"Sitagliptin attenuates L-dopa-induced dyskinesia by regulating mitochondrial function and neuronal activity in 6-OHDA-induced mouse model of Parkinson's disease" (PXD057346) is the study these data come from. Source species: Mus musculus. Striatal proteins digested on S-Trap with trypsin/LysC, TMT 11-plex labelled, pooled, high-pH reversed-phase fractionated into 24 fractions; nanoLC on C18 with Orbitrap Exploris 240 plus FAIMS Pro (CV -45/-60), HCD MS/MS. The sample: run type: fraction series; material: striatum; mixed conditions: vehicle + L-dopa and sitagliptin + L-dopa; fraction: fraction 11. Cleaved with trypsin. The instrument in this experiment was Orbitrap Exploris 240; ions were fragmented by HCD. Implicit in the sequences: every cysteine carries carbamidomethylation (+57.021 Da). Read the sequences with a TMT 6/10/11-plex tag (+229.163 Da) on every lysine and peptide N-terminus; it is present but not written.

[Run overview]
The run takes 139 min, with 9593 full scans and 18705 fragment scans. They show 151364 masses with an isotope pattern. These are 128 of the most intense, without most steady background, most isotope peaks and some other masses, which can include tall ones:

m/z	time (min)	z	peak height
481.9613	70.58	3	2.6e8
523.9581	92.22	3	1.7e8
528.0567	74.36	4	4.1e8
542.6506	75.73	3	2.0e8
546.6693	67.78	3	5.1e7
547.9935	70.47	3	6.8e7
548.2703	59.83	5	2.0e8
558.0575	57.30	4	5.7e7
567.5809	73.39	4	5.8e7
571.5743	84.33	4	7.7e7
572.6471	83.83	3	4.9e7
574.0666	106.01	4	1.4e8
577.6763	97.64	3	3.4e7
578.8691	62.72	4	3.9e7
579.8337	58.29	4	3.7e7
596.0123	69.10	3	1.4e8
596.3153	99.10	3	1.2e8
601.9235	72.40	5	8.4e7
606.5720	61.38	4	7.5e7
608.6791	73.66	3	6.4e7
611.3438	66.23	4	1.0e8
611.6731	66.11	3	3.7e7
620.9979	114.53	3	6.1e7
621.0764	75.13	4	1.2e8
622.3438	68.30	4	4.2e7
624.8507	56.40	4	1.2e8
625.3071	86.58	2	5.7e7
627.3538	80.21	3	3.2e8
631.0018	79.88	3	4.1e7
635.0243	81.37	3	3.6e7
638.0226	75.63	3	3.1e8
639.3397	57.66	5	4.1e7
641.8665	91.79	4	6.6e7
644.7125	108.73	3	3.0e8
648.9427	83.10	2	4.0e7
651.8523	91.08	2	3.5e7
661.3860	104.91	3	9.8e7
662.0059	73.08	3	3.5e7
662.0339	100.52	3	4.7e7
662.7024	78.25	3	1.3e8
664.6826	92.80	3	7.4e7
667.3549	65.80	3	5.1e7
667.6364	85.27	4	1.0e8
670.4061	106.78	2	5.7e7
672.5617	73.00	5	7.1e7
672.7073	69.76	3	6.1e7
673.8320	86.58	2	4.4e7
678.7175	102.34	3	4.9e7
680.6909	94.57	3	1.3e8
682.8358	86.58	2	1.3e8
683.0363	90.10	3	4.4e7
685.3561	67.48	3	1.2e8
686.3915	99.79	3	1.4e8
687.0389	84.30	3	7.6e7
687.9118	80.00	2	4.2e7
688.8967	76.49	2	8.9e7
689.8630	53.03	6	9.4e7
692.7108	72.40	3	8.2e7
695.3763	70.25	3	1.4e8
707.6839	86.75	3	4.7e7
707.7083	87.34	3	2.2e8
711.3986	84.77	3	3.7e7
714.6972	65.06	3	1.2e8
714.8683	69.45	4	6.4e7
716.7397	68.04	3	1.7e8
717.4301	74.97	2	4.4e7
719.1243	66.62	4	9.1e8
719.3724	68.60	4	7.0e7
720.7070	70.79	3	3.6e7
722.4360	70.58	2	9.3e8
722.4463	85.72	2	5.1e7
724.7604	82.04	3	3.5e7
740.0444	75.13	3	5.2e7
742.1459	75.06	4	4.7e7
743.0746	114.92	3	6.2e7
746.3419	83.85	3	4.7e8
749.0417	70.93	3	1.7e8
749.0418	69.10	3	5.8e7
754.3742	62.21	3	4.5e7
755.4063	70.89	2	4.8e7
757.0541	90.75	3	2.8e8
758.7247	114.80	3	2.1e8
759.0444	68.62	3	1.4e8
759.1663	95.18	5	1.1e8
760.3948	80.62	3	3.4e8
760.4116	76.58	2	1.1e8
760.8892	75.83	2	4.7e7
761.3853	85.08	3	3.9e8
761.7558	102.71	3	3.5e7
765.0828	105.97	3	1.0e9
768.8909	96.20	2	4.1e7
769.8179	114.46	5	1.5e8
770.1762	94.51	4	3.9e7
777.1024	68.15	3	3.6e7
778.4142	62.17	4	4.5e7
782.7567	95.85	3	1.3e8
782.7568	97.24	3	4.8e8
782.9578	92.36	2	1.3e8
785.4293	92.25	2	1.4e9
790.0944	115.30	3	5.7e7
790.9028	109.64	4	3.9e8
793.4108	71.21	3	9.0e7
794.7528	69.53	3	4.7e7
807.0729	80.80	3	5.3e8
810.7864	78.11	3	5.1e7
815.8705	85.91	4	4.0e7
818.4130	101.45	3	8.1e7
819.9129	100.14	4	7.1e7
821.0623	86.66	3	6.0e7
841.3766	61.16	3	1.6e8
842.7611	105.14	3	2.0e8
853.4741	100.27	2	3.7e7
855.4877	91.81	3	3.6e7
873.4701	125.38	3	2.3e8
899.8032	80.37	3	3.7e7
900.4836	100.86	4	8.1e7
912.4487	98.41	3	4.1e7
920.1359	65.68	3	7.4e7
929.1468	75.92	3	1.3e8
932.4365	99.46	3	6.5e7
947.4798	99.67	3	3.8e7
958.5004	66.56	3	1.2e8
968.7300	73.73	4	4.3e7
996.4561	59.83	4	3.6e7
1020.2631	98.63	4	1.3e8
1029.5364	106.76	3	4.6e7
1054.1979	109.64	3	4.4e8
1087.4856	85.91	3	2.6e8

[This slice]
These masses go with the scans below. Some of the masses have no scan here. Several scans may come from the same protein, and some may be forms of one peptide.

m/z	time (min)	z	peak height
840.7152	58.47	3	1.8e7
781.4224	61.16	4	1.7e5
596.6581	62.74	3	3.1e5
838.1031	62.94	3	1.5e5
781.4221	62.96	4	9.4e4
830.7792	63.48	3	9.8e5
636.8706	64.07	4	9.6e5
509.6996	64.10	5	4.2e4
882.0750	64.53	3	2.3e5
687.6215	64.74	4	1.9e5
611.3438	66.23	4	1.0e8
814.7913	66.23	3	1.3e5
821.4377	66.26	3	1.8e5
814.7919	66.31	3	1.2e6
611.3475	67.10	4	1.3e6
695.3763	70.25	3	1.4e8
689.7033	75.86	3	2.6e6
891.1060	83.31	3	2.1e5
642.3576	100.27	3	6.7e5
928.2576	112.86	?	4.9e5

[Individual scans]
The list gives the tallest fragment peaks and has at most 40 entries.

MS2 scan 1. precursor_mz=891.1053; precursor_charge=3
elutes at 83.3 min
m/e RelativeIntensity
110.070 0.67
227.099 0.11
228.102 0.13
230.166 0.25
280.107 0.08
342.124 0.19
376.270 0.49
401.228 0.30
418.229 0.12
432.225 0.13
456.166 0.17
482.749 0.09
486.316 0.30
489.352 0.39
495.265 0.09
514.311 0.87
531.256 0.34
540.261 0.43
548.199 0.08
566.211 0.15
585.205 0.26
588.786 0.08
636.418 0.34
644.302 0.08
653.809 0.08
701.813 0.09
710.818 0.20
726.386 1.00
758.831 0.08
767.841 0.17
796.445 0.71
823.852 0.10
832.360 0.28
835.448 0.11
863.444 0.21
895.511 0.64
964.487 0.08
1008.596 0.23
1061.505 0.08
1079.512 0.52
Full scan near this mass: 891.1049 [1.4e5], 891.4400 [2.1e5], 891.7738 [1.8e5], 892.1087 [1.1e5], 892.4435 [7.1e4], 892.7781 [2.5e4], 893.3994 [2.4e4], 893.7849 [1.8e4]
Call: NGLPDHTDPEDNEIVCFLK - near certain
Protein: GTPase-activating protein and VPS9 domain-containing protein 1 (Gapvd1, Q6PAR5)
Ion assignments: b5+ (726.39); b3+ (514.31); y4+ (796.45); H immonium (110.07); y5+ (895.51); b8+ (1079.51); y1+ (376.27); b8++ (540.26); y2+ (489.35); b8-H2O++ (531.26); y3+ (636.42); a3+ (486.32); b2+ (401.23); b13++ (832.36); int(PEDNE) (585.21); cleaved tag (230.17); y6+ (1008.60); b6+ (863.44); b11++ (710.82); int(DPE) (342.12); int(PEDN) (456.17); b12++ (767.84); int(PDHTD) (566.21); b6++ (432.23); int(PE) (227.10); a6+ (835.45); b13-NH3++ (823.85); b11-H2O++ (701.81); b7++ (482.75); b12-H2O++ (758.83); b10-H2O++ (644.30); b9++ (588.79); b8-H2O+ (1061.51); b7+ (964.49)

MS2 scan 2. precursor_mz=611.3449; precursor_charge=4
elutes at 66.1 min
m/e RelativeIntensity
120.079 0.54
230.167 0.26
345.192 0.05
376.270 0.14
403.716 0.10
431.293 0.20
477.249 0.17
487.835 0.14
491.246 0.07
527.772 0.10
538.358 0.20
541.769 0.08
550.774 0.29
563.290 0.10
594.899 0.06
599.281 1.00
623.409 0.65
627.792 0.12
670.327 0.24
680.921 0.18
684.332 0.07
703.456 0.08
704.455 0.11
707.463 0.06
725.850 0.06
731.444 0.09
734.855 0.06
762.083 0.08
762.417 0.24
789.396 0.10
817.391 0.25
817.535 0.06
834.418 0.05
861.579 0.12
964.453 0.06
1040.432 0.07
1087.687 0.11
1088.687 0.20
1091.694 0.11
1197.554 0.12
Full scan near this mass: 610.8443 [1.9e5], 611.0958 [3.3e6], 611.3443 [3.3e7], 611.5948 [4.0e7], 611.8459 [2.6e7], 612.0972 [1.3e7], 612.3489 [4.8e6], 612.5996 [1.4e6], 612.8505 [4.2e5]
Call: DREGFFTN(deam)GLTLGAKK - near certain
Protein: Profilin-2 (Pfn2, Q9JJV2)
Ion assignments: b8++ (599.28); y8++ (623.41); F immonium (120.08); cleaved tag (230.17); b5-NH3+ (817.39); b4-NH3+ (670.33); y6++ (538.36); y4++ (431.29); y9++ (680.92); y5++ (487.84); y1+ (376.27); b9++ (627.79); y4+ (861.58); b8+ (1197.55); y10++ (731.44); b7++ (541.77); b6++ (491.25); b10++ (684.33); b11-H2O++ (725.85); b11++ (734.86); y7++ (594.90); b6-NH3+ (964.45); b5+ (834.42); b1+ (345.19)

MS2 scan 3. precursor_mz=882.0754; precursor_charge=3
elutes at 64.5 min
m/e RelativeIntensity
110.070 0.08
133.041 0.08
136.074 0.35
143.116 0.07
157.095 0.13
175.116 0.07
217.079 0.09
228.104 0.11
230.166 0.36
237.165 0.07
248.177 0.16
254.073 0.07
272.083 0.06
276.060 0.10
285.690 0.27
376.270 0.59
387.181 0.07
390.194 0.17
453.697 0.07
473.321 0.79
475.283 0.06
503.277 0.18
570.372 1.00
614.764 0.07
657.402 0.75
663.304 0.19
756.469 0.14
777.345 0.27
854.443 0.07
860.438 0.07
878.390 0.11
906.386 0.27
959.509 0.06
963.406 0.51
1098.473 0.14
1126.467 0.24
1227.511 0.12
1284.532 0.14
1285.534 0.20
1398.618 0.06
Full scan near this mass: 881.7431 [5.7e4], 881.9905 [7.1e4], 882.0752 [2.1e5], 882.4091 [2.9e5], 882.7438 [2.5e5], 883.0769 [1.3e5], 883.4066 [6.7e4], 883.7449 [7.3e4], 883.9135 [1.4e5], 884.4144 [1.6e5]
Call: CICNEGYTGIDCSEVSPPK - near certain
Protein: Tenascin (Tnc, Q80YX1)
Ion assignments: y3+ (570.37); y2+ (473.32); y4+ (657.40); y1+ (376.27); b6+ (963.41); cleaved tag (230.17); Y immonium (136.07); b5+ (906.39); y3++ (285.69); b4+ (777.35); b7+ (1126.47); b9+ iso1 (1285.53); b3+ (663.30); b2+ (503.28); b1+ (390.19); a7+ (1098.47); b9+ (1284.53); y5+ (756.47); b8+ (1227.51); a5+ (878.39); int(DC) (276.06); int(SE) (217.08); C(cam) immonium (133.04); y2++ (237.17); int(TGID) (387.18); a2+ (475.28)

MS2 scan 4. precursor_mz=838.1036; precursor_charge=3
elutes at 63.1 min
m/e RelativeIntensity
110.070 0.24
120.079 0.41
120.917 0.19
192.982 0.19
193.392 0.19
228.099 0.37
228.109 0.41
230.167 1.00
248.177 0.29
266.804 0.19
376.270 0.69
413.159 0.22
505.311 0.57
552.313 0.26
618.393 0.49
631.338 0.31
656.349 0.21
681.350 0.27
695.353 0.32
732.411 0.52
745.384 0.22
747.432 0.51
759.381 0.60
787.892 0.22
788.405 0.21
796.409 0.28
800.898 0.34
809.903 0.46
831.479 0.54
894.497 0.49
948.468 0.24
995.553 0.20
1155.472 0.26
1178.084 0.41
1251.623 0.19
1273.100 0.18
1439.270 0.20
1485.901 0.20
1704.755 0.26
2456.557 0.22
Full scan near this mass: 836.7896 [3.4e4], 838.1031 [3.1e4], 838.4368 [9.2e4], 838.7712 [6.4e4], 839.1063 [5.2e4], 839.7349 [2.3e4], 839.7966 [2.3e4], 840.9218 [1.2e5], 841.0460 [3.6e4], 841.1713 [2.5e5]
Call: TYRVVPGEEEQTFEIEK - very likely
Protein: Tissue-type plasminogen activator (Plat, P11214)
Ion assignments: cleaved tag (230.17); y1+ (376.27); b11++ (759.38); y2+ (505.31); b5-NH3+ (831.48); b4-NH3+ (732.41); y4+ (747.43); y3+ (618.39); y5+ (894.50); b12++ (809.90); F immonium (120.08); b12-H2O++ (800.90); b10++ (695.35); int(PGEE) (413.16); y6+ (995.55)

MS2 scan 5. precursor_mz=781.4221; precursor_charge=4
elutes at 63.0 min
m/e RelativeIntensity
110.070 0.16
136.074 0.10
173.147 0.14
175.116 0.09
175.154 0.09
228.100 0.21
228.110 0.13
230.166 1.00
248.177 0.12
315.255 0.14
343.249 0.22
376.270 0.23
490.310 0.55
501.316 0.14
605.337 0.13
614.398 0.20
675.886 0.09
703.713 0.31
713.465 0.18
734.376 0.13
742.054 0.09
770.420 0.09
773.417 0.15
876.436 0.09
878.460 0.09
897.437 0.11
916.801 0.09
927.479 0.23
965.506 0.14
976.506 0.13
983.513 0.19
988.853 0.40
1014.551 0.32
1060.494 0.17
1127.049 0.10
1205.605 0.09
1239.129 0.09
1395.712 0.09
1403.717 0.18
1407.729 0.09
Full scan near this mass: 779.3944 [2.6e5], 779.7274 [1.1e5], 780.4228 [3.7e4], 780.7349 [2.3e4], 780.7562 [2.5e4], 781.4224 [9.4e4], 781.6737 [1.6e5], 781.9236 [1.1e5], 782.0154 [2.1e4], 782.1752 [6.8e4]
Call: IGTLVGEDKYGNKYYEDNK - near certain
Protein: NADH dehydrogenase [ubiquinone] 1 alpha subcomplex subunit 12 (Ndufa12, Q7TMF3)
Ion assignments: cleaved tag (230.17); y2+ (490.31); b8+ (1014.55); y11+++ (703.71); y1+ (376.27); y18+++ (927.48); b1+ (343.25); b4+ (614.40); b5+ (713.47); y6+ (1060.49); b3+ (501.32); a1+ (315.26); y3+ (605.34); y4+ (734.38); y5+ (897.44); Y immonium (136.07); y12+++ (742.05); b17+++ (878.46); y10++ (876.44); y14++ (1205.61)

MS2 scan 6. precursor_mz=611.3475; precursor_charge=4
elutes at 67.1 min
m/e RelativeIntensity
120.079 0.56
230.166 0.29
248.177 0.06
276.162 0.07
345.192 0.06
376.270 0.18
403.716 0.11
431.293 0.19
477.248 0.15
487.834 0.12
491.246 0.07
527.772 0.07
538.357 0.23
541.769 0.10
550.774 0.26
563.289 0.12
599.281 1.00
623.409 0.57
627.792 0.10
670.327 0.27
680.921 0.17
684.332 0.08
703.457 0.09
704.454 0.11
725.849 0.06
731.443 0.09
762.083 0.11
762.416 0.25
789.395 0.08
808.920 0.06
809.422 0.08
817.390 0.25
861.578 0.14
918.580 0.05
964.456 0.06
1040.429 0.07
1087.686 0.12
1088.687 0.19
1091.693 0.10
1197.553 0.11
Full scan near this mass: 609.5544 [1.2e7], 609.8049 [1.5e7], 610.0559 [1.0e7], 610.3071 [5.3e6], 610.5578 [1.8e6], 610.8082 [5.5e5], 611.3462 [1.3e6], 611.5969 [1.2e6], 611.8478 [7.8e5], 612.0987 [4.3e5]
The same precursor as scan 2. The peaks in common include scan 2's y1+, y4+, y4++, y5++, y6++, y8++, y9++ and y10++.
Call: DREGFFTN(deam)GLTLGAKK - near certain
Protein: Profilin-2 (Pfn2, Q9JJV2)
Ion assignments: b8++ (599.28); y8++ (623.41); F immonium (120.08); cleaved tag (230.17); b4-NH3+ (670.33); b5-NH3+ (817.39); y6++ (538.36); y4++ (431.29); y1+ (376.27); y9++ (680.92); y4+ (861.58); y5++ (487.83); b8+ (1197.55); b9++ (627.79); b7++ (541.77); y10++ (731.44); b10++ (684.33); b6++ (491.25); b6-NH3+ (964.46); b1+ (345.19); b11-H2O++ (725.85)

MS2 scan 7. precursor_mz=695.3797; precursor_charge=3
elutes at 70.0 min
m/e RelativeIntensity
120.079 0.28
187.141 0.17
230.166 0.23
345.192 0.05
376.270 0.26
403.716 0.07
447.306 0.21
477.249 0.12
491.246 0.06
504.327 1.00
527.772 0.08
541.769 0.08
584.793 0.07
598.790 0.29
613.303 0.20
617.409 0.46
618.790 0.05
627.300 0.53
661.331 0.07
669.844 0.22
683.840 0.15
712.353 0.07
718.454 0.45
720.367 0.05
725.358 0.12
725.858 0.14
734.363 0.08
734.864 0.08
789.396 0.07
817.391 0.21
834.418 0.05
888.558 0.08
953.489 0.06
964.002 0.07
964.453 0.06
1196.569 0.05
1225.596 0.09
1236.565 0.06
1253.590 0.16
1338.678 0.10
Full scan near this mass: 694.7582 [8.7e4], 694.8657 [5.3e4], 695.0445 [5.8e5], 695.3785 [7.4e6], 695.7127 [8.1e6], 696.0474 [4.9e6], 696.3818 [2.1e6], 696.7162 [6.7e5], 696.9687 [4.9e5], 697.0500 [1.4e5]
Against scan 2, the neutral mass is about 358.23 Da lighter. Recurring here: that scan's b1+, b5+, b6++, b7++ and y1+.
Call: DREGFFTNGLTLGAK - near certain
Protein: Profilin-2 (Pfn2, Q9JJV2)
Ion assignments: y3+ (504.33); b9++ (627.30); y4+ (617.41); y5+ (718.45); b8++ (598.79); F immonium (120.08); y1+ (376.27); cleaved tag (230.17); y2+ (447.31); b5-NH3+ (817.39); b3-NH3+ (613.30); b9+ (1253.59); b10++ (683.84); b11-H2O++ iso1 (725.86); b11-H2O++ (725.36); a9+ (1225.60); b11++ iso1 (734.86); b11++ (734.36); b7++ (541.77); y7+ (888.56); b6-NH3+ (964.45); b9-NH3+ (1236.57); b6++ (491.25); b8+ (1196.57); b1+ (345.19); b9-NH3++ (618.79); b5+ (834.42)

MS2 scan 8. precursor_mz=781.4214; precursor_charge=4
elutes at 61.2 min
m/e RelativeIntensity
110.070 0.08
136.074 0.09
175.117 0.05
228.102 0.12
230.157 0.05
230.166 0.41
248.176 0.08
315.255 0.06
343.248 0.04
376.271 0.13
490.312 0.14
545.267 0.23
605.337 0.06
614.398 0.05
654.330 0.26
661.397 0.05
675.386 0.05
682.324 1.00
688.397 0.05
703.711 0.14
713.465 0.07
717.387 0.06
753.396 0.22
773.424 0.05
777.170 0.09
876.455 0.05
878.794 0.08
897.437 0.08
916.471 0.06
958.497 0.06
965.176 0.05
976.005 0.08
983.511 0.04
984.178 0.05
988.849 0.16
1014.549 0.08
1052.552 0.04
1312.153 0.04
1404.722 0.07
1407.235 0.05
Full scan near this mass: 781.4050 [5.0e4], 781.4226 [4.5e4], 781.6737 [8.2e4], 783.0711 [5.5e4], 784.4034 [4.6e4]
Same precursor as scan 5, but 2 min earlier. The peaks in common include that scan's b4+, b5+, b8+, y1+, y2+, y3+, y5+ and y11+++.
Call: IGTLVGEDKYGNKYYEDNK - near certain
Protein: NADH dehydrogenase [ubiquinone] 1 alpha subcomplex subunit 12 (Ndufa12, Q7TMF3)
Ion assignments: cleaved tag (230.17); y2+ (490.31); y11+++ (703.71); y1+ (376.27); precursor-NH3++++ (777.17); Y immonium (136.07); y5+ (897.44); b8+ (1014.55); b5+ (713.47); y3+ (605.34); a1+ (315.26); b18+++ (916.47); b13+++ (688.40); b4+ (614.40); b1+ (343.25)

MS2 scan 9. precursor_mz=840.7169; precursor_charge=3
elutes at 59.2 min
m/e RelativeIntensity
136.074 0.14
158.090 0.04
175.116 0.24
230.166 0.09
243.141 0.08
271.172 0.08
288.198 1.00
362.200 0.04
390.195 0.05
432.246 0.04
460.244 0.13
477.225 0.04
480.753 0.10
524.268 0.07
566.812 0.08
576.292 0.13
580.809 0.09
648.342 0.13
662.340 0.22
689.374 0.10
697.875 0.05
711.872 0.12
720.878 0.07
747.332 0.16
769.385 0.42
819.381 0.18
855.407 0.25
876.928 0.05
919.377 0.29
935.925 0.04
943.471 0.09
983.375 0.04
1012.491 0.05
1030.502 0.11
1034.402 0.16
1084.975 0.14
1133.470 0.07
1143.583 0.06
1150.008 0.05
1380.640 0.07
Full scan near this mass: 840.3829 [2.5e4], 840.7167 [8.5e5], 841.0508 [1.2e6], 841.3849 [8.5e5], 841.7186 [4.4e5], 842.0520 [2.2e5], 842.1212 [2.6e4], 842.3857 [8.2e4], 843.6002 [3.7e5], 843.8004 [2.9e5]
Call: CSVIRDSLYVDGDCTM(ox)DIR - near certain
Protein: Profilin-2 (Pfn2, Q9JJV2)
Ion assignments: y2+ (288.20); b11++ (769.39); y8-CH4SO+ (919.38); b13++ (855.41); y1+ (175.12); b9++ (662.34); precursor-CH4SO+++ (819.38); y9-CH4SO+ (1034.40); y6-CH4SO+ (747.33); Y immonium (136.07); b3+ (576.29); b10++ (711.87); b7-NH3+ (1030.50); b6++ (480.75); b4+ (689.37); b6-NH3+ (943.47); cleaved tag (230.17); b8++ (580.81); y2-NH3+ (271.17); b7++ (524.27); y10-CH4SO+ (1133.47); b8-NH3+ (1143.58); b1+ (390.20); b2+ (477.23); y1-NH3+ (158.09); a1+ (362.20); y8+ (983.38)

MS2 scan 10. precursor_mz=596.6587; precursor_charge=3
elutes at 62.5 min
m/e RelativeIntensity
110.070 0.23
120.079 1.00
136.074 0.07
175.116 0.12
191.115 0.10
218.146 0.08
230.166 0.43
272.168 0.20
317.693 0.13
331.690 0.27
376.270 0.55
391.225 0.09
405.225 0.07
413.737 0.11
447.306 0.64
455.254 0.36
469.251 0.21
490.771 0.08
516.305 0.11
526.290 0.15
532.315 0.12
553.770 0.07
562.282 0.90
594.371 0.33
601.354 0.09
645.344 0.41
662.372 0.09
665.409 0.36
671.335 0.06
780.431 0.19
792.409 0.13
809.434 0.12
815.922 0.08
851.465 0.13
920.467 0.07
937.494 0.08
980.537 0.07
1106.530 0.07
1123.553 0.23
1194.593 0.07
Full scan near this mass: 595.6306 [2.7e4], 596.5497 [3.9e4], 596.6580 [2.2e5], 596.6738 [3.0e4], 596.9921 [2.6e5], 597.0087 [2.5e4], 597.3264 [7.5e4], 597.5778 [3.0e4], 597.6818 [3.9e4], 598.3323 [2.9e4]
Call: RFEFQADAFAK - near certain
Protein: CAAX prenyl protease 1 homolog (Zmpste24, Q80W54)
Ion assignments: F immonium (120.08); b7++ (562.28); y2+ (447.31); y1+ (376.27); cleaved tag (230.17); b3-NH3+ (645.34); y4+ (665.41); y3+ (594.37); b3++ (331.69); b7+ (1123.55); b5++ (469.25); y5+ (780.43); b4-NH3+ (792.41); y6+ (851.47); b4+ (809.43); b2-NH3+ (516.31); b3+ (662.37); b5+ (937.49); b8+ (1194.59); b5-NH3+ (920.47); b7-NH3++ (553.77); b7-NH3+ (1106.53); b4++ (405.23); b9++ (671.34)

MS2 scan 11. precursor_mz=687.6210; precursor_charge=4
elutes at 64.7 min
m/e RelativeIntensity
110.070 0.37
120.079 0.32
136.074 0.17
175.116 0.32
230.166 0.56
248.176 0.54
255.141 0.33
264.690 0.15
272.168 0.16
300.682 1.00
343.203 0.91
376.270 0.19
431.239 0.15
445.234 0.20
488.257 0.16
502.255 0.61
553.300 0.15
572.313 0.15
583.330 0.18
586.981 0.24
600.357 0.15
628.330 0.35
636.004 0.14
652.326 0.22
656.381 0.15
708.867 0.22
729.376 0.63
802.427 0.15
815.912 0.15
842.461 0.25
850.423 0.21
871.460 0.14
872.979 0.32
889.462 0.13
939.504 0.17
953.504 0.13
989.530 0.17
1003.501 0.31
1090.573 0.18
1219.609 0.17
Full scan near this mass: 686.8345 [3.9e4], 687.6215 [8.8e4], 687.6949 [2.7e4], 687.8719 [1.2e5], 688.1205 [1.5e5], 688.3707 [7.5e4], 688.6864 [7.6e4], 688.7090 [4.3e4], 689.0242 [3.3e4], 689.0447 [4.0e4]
Call: RVDMASNPAKETFITGLDAPR - near certain
Protein: Tenascin (Tnc, Q80YX1)
Ion assignments: b3++ (300.68); y3+ (343.20); y7+ (729.38); b7++ (502.26); cleaved tag (230.17); y6+ (628.33); y2-NH3+ (255.14); F immonium (120.08); y14++ (872.98); y1+ (175.12); b7+ (1003.50); y8+ (842.46); b12+++ (586.98); b6++ (445.23); b3-NH3+ (583.33); y10+ (1090.57); y9+ (989.53); y11+ (1219.61); y2+ (272.17); b18+++ (802.43); b11+++ (553.30); b3+ (600.36); b13+++ (636.00); b6-H2O+ (871.46); b13++ (953.50); b6+ (889.46)

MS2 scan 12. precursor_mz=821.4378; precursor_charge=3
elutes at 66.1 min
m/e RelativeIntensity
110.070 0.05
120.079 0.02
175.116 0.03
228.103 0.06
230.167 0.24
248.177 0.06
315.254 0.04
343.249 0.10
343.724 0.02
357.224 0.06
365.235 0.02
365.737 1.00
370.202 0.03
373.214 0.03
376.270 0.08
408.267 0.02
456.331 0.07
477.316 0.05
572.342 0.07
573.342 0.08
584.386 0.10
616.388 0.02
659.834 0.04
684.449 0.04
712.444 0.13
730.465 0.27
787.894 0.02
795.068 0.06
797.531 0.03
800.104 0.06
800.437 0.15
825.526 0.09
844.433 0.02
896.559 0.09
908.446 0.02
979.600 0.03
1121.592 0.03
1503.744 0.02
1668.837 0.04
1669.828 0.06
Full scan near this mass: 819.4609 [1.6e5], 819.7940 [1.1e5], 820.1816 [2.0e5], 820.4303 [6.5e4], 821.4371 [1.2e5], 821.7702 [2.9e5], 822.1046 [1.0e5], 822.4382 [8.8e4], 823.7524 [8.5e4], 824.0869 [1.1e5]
Call: LLQQLAM(ox)TGTEEGDPRTK - near certain
Protein: GTPase-activating protein and VPS9 domain-containing protein 1 (Gapvd1, Q6PAR5)
Ion assignments: y4++ (365.74); y4+ (730.47); cleaved tag (230.17); precursor-CH4SO+++ iso1 (800.44); b4+ (712.44); b1+ (343.25); b3+ (584.39); b5+ (825.53); b6+ (896.56); y1+ (376.27); b2+ (456.33); y4-NH3++ (357.22); b14-CH4SO+ iso1 (1669.83); precursor-CH4SO+++ (800.10); y2+ (477.32); y10++ (659.83); b14-CH4SO+ (1668.84); a1+ (315.25); a4+ (684.45); a5+ (797.53); int(LQQ) (370.20); b7-CH4SO+ (979.60); y3-NH3+ (616.39)

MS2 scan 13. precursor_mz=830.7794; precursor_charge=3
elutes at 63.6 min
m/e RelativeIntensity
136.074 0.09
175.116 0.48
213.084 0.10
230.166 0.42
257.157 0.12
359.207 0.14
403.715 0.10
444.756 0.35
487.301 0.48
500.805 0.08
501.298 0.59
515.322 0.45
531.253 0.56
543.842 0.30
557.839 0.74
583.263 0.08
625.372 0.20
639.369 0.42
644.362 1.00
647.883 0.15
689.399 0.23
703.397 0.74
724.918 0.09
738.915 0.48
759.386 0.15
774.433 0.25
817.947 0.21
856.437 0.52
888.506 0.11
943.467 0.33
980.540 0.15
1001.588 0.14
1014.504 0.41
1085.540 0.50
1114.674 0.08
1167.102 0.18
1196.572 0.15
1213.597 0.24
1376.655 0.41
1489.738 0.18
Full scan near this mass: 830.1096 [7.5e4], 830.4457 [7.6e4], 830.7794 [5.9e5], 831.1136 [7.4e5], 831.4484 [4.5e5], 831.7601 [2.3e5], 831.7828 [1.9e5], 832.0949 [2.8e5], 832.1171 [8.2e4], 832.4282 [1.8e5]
Call: EGDKIIYQAASPDEGALVR - near certain
Protein: Phospholipid-transporting ATPase IA (Atp8a1, P70704)
Ion assignments: y6+ (644.36); b8++ (703.40); b6++ (557.84); b5++ (501.30); b3+ (531.25); y8+ (856.44); y11+ (1085.54); b9++ (738.92); y1+ (175.12); y5+ (515.32); b7++ (639.37); cleaved tag (230.17); y13+ (1376.66); y10+ (1014.50); b4++ (444.76); y9+ (943.47); b10++ (774.43); y12+ (1213.60); b11++ (817.95); y14+ (1489.74); y12-NH3+ (1196.57); y7+ (759.39); y16++ (980.54); b1+ (359.21); b5+ (1001.59); y2-NH3+ (257.16); b4+ (888.51); int(PD) (213.08); Y immonium (136.07); int(PDEGAL) (583.26); b6+ (1114.67)

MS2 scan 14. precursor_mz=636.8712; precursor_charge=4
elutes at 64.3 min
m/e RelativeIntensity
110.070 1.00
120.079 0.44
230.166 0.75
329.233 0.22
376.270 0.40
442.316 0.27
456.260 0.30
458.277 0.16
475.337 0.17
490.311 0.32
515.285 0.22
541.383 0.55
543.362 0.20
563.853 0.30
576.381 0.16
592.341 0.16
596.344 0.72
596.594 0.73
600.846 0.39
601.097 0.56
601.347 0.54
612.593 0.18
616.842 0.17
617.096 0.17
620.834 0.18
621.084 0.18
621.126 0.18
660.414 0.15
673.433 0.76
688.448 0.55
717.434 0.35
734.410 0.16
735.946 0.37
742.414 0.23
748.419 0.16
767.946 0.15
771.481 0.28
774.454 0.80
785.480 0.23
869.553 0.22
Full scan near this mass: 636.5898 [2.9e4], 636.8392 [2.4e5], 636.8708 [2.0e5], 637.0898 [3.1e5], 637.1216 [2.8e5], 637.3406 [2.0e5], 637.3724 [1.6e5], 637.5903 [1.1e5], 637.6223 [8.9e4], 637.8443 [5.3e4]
Call: VLVFVM(ox)GKEGVHGGGLNK - near certain
Protein: Profilin-2 (Pfn2, Q9JJV2)
Ion assignments: H immonium (110.07); y6+ (774.45); cleaved tag (230.17); b3+ (541.38); b4+ (688.45); F immonium (120.08); y1+ (376.27); y5+ (717.43); y2+ (490.31); y7++ (456.26); b2+ (442.32); b1+ (329.23); y4+ (660.41); b10++ (767.95)

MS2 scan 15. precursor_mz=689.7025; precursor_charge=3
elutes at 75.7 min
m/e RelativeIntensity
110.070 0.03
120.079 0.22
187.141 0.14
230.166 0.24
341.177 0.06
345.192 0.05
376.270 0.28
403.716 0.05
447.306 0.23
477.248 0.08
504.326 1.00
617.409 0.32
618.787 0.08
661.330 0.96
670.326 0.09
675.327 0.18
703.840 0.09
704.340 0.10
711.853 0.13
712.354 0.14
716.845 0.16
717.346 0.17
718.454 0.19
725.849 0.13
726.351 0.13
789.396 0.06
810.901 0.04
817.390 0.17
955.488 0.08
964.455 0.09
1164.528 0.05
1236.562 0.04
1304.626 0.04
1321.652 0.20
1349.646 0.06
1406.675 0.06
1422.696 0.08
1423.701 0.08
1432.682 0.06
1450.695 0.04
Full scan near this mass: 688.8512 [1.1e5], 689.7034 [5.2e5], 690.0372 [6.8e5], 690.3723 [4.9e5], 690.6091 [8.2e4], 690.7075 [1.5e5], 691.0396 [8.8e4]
Call: none found

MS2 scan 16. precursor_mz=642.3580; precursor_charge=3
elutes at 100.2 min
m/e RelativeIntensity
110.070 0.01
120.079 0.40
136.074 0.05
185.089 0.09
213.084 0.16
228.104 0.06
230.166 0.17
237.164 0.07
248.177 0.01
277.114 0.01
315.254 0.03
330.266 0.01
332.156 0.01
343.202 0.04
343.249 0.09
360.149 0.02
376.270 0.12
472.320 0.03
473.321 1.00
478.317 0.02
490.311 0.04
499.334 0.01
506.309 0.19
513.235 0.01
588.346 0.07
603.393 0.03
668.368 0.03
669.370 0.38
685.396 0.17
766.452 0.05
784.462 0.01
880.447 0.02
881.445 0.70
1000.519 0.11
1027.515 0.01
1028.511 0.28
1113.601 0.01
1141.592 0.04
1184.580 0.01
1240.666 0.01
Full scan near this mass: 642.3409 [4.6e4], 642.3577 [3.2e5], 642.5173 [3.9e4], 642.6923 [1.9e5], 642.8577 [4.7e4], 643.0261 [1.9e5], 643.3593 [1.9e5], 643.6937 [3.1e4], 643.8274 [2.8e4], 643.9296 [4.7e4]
Call: IYYPDFIVPDPK - near certain
Protein: DNA ligase 3 (Lig3, P97386)
Ion assignments: y2+ (473.32); b5+ (881.45); F immonium (120.08); b3+ (669.37); b6+ (1028.51); b2+ (506.31); cleaved tag (230.17); y4+ (685.40); int(PD) (213.08); y1+ (376.27); a6+ (1000.52); b1+ (343.25); int(PD-CO) (185.09); y3+ (588.35); y2++ (237.16); Y immonium (136.07); y5-H2O+ (766.45); b7+ (1141.59); y4++ (343.20); a1+ (315.25); y4-NH3+ (668.37); int(PDF) (360.15); a2+ (478.32); a7+ (1113.60); y5+ (784.46); b8+ (1240.67)

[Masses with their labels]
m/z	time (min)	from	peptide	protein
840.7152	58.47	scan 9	CSVIRDSLYVDGDCTM(ox)DIR	Pfn2
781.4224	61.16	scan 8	IGTLVGEDKYGNKYYEDNK	Ndufa12
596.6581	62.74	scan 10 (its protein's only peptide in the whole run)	RFEFQADAFAK	Zmpste24 (rests on one peptide)
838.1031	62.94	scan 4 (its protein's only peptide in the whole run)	TYRVVPGEEEQTFEIEK	Plat (rests on one peptide)
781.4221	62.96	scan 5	IGTLVGEDKYGNKYYEDNK	Ndufa12
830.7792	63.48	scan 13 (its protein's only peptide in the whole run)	EGDKIIYQAASPDEGALVR	Atp8a1 (rests on one peptide)
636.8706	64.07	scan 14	VLVFVM(ox)GKEGVHGGGLNK	Pfn2
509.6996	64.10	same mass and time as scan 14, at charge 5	VLVFVM(ox)GKEGVHGGGLNK	Pfn2
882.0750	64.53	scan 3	CICNEGYTGIDCSEVSPPK	Tnc
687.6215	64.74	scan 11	RVDMASNPAKETFITGLDAPR	Tnc
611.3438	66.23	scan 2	DREGFFTN(deam)GLTLGAKK	Pfn2
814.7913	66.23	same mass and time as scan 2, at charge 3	DREGFFTN(deam)GLTLGAKK	Pfn2
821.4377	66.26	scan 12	LLQQLAM(ox)TGTEEGDPRTK	Gapvd1
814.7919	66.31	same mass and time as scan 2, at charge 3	DREGFFTN(deam)GLTLGAKK	Pfn2
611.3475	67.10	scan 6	DREGFFTN(deam)GLTLGAKK	Pfn2
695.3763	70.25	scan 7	DREGFFTNGLTLGAK	Pfn2
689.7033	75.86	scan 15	unassigned	-
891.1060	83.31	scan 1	NGLPDHTDPEDNEIVCFLK	Gapvd1
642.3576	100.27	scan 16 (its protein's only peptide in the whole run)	IYYPDFIVPDPK	Lig3 (rests on one peptide)
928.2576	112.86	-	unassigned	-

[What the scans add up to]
- Scans 1 and 12: 2 peptides of GTPase-activating protein and VPS9 domain-containing protein 1 (Gapvd1, Q6PAR5). These scans cover residues 347-364 and 1125-1143 of its 1458 residues.
- Scans 2, 6, 7, 9 and 14: 4 peptides of Profilin-2 (Pfn2, Q9JJV2). These scans cover residues 55-89 and 109-126 of its 140 residues.
- Scans 3 and 11: 2 peptides of Tenascin (Tnc, Q80YX1). These scans cover residues 609-627 and 877-897 of its 2110 residues.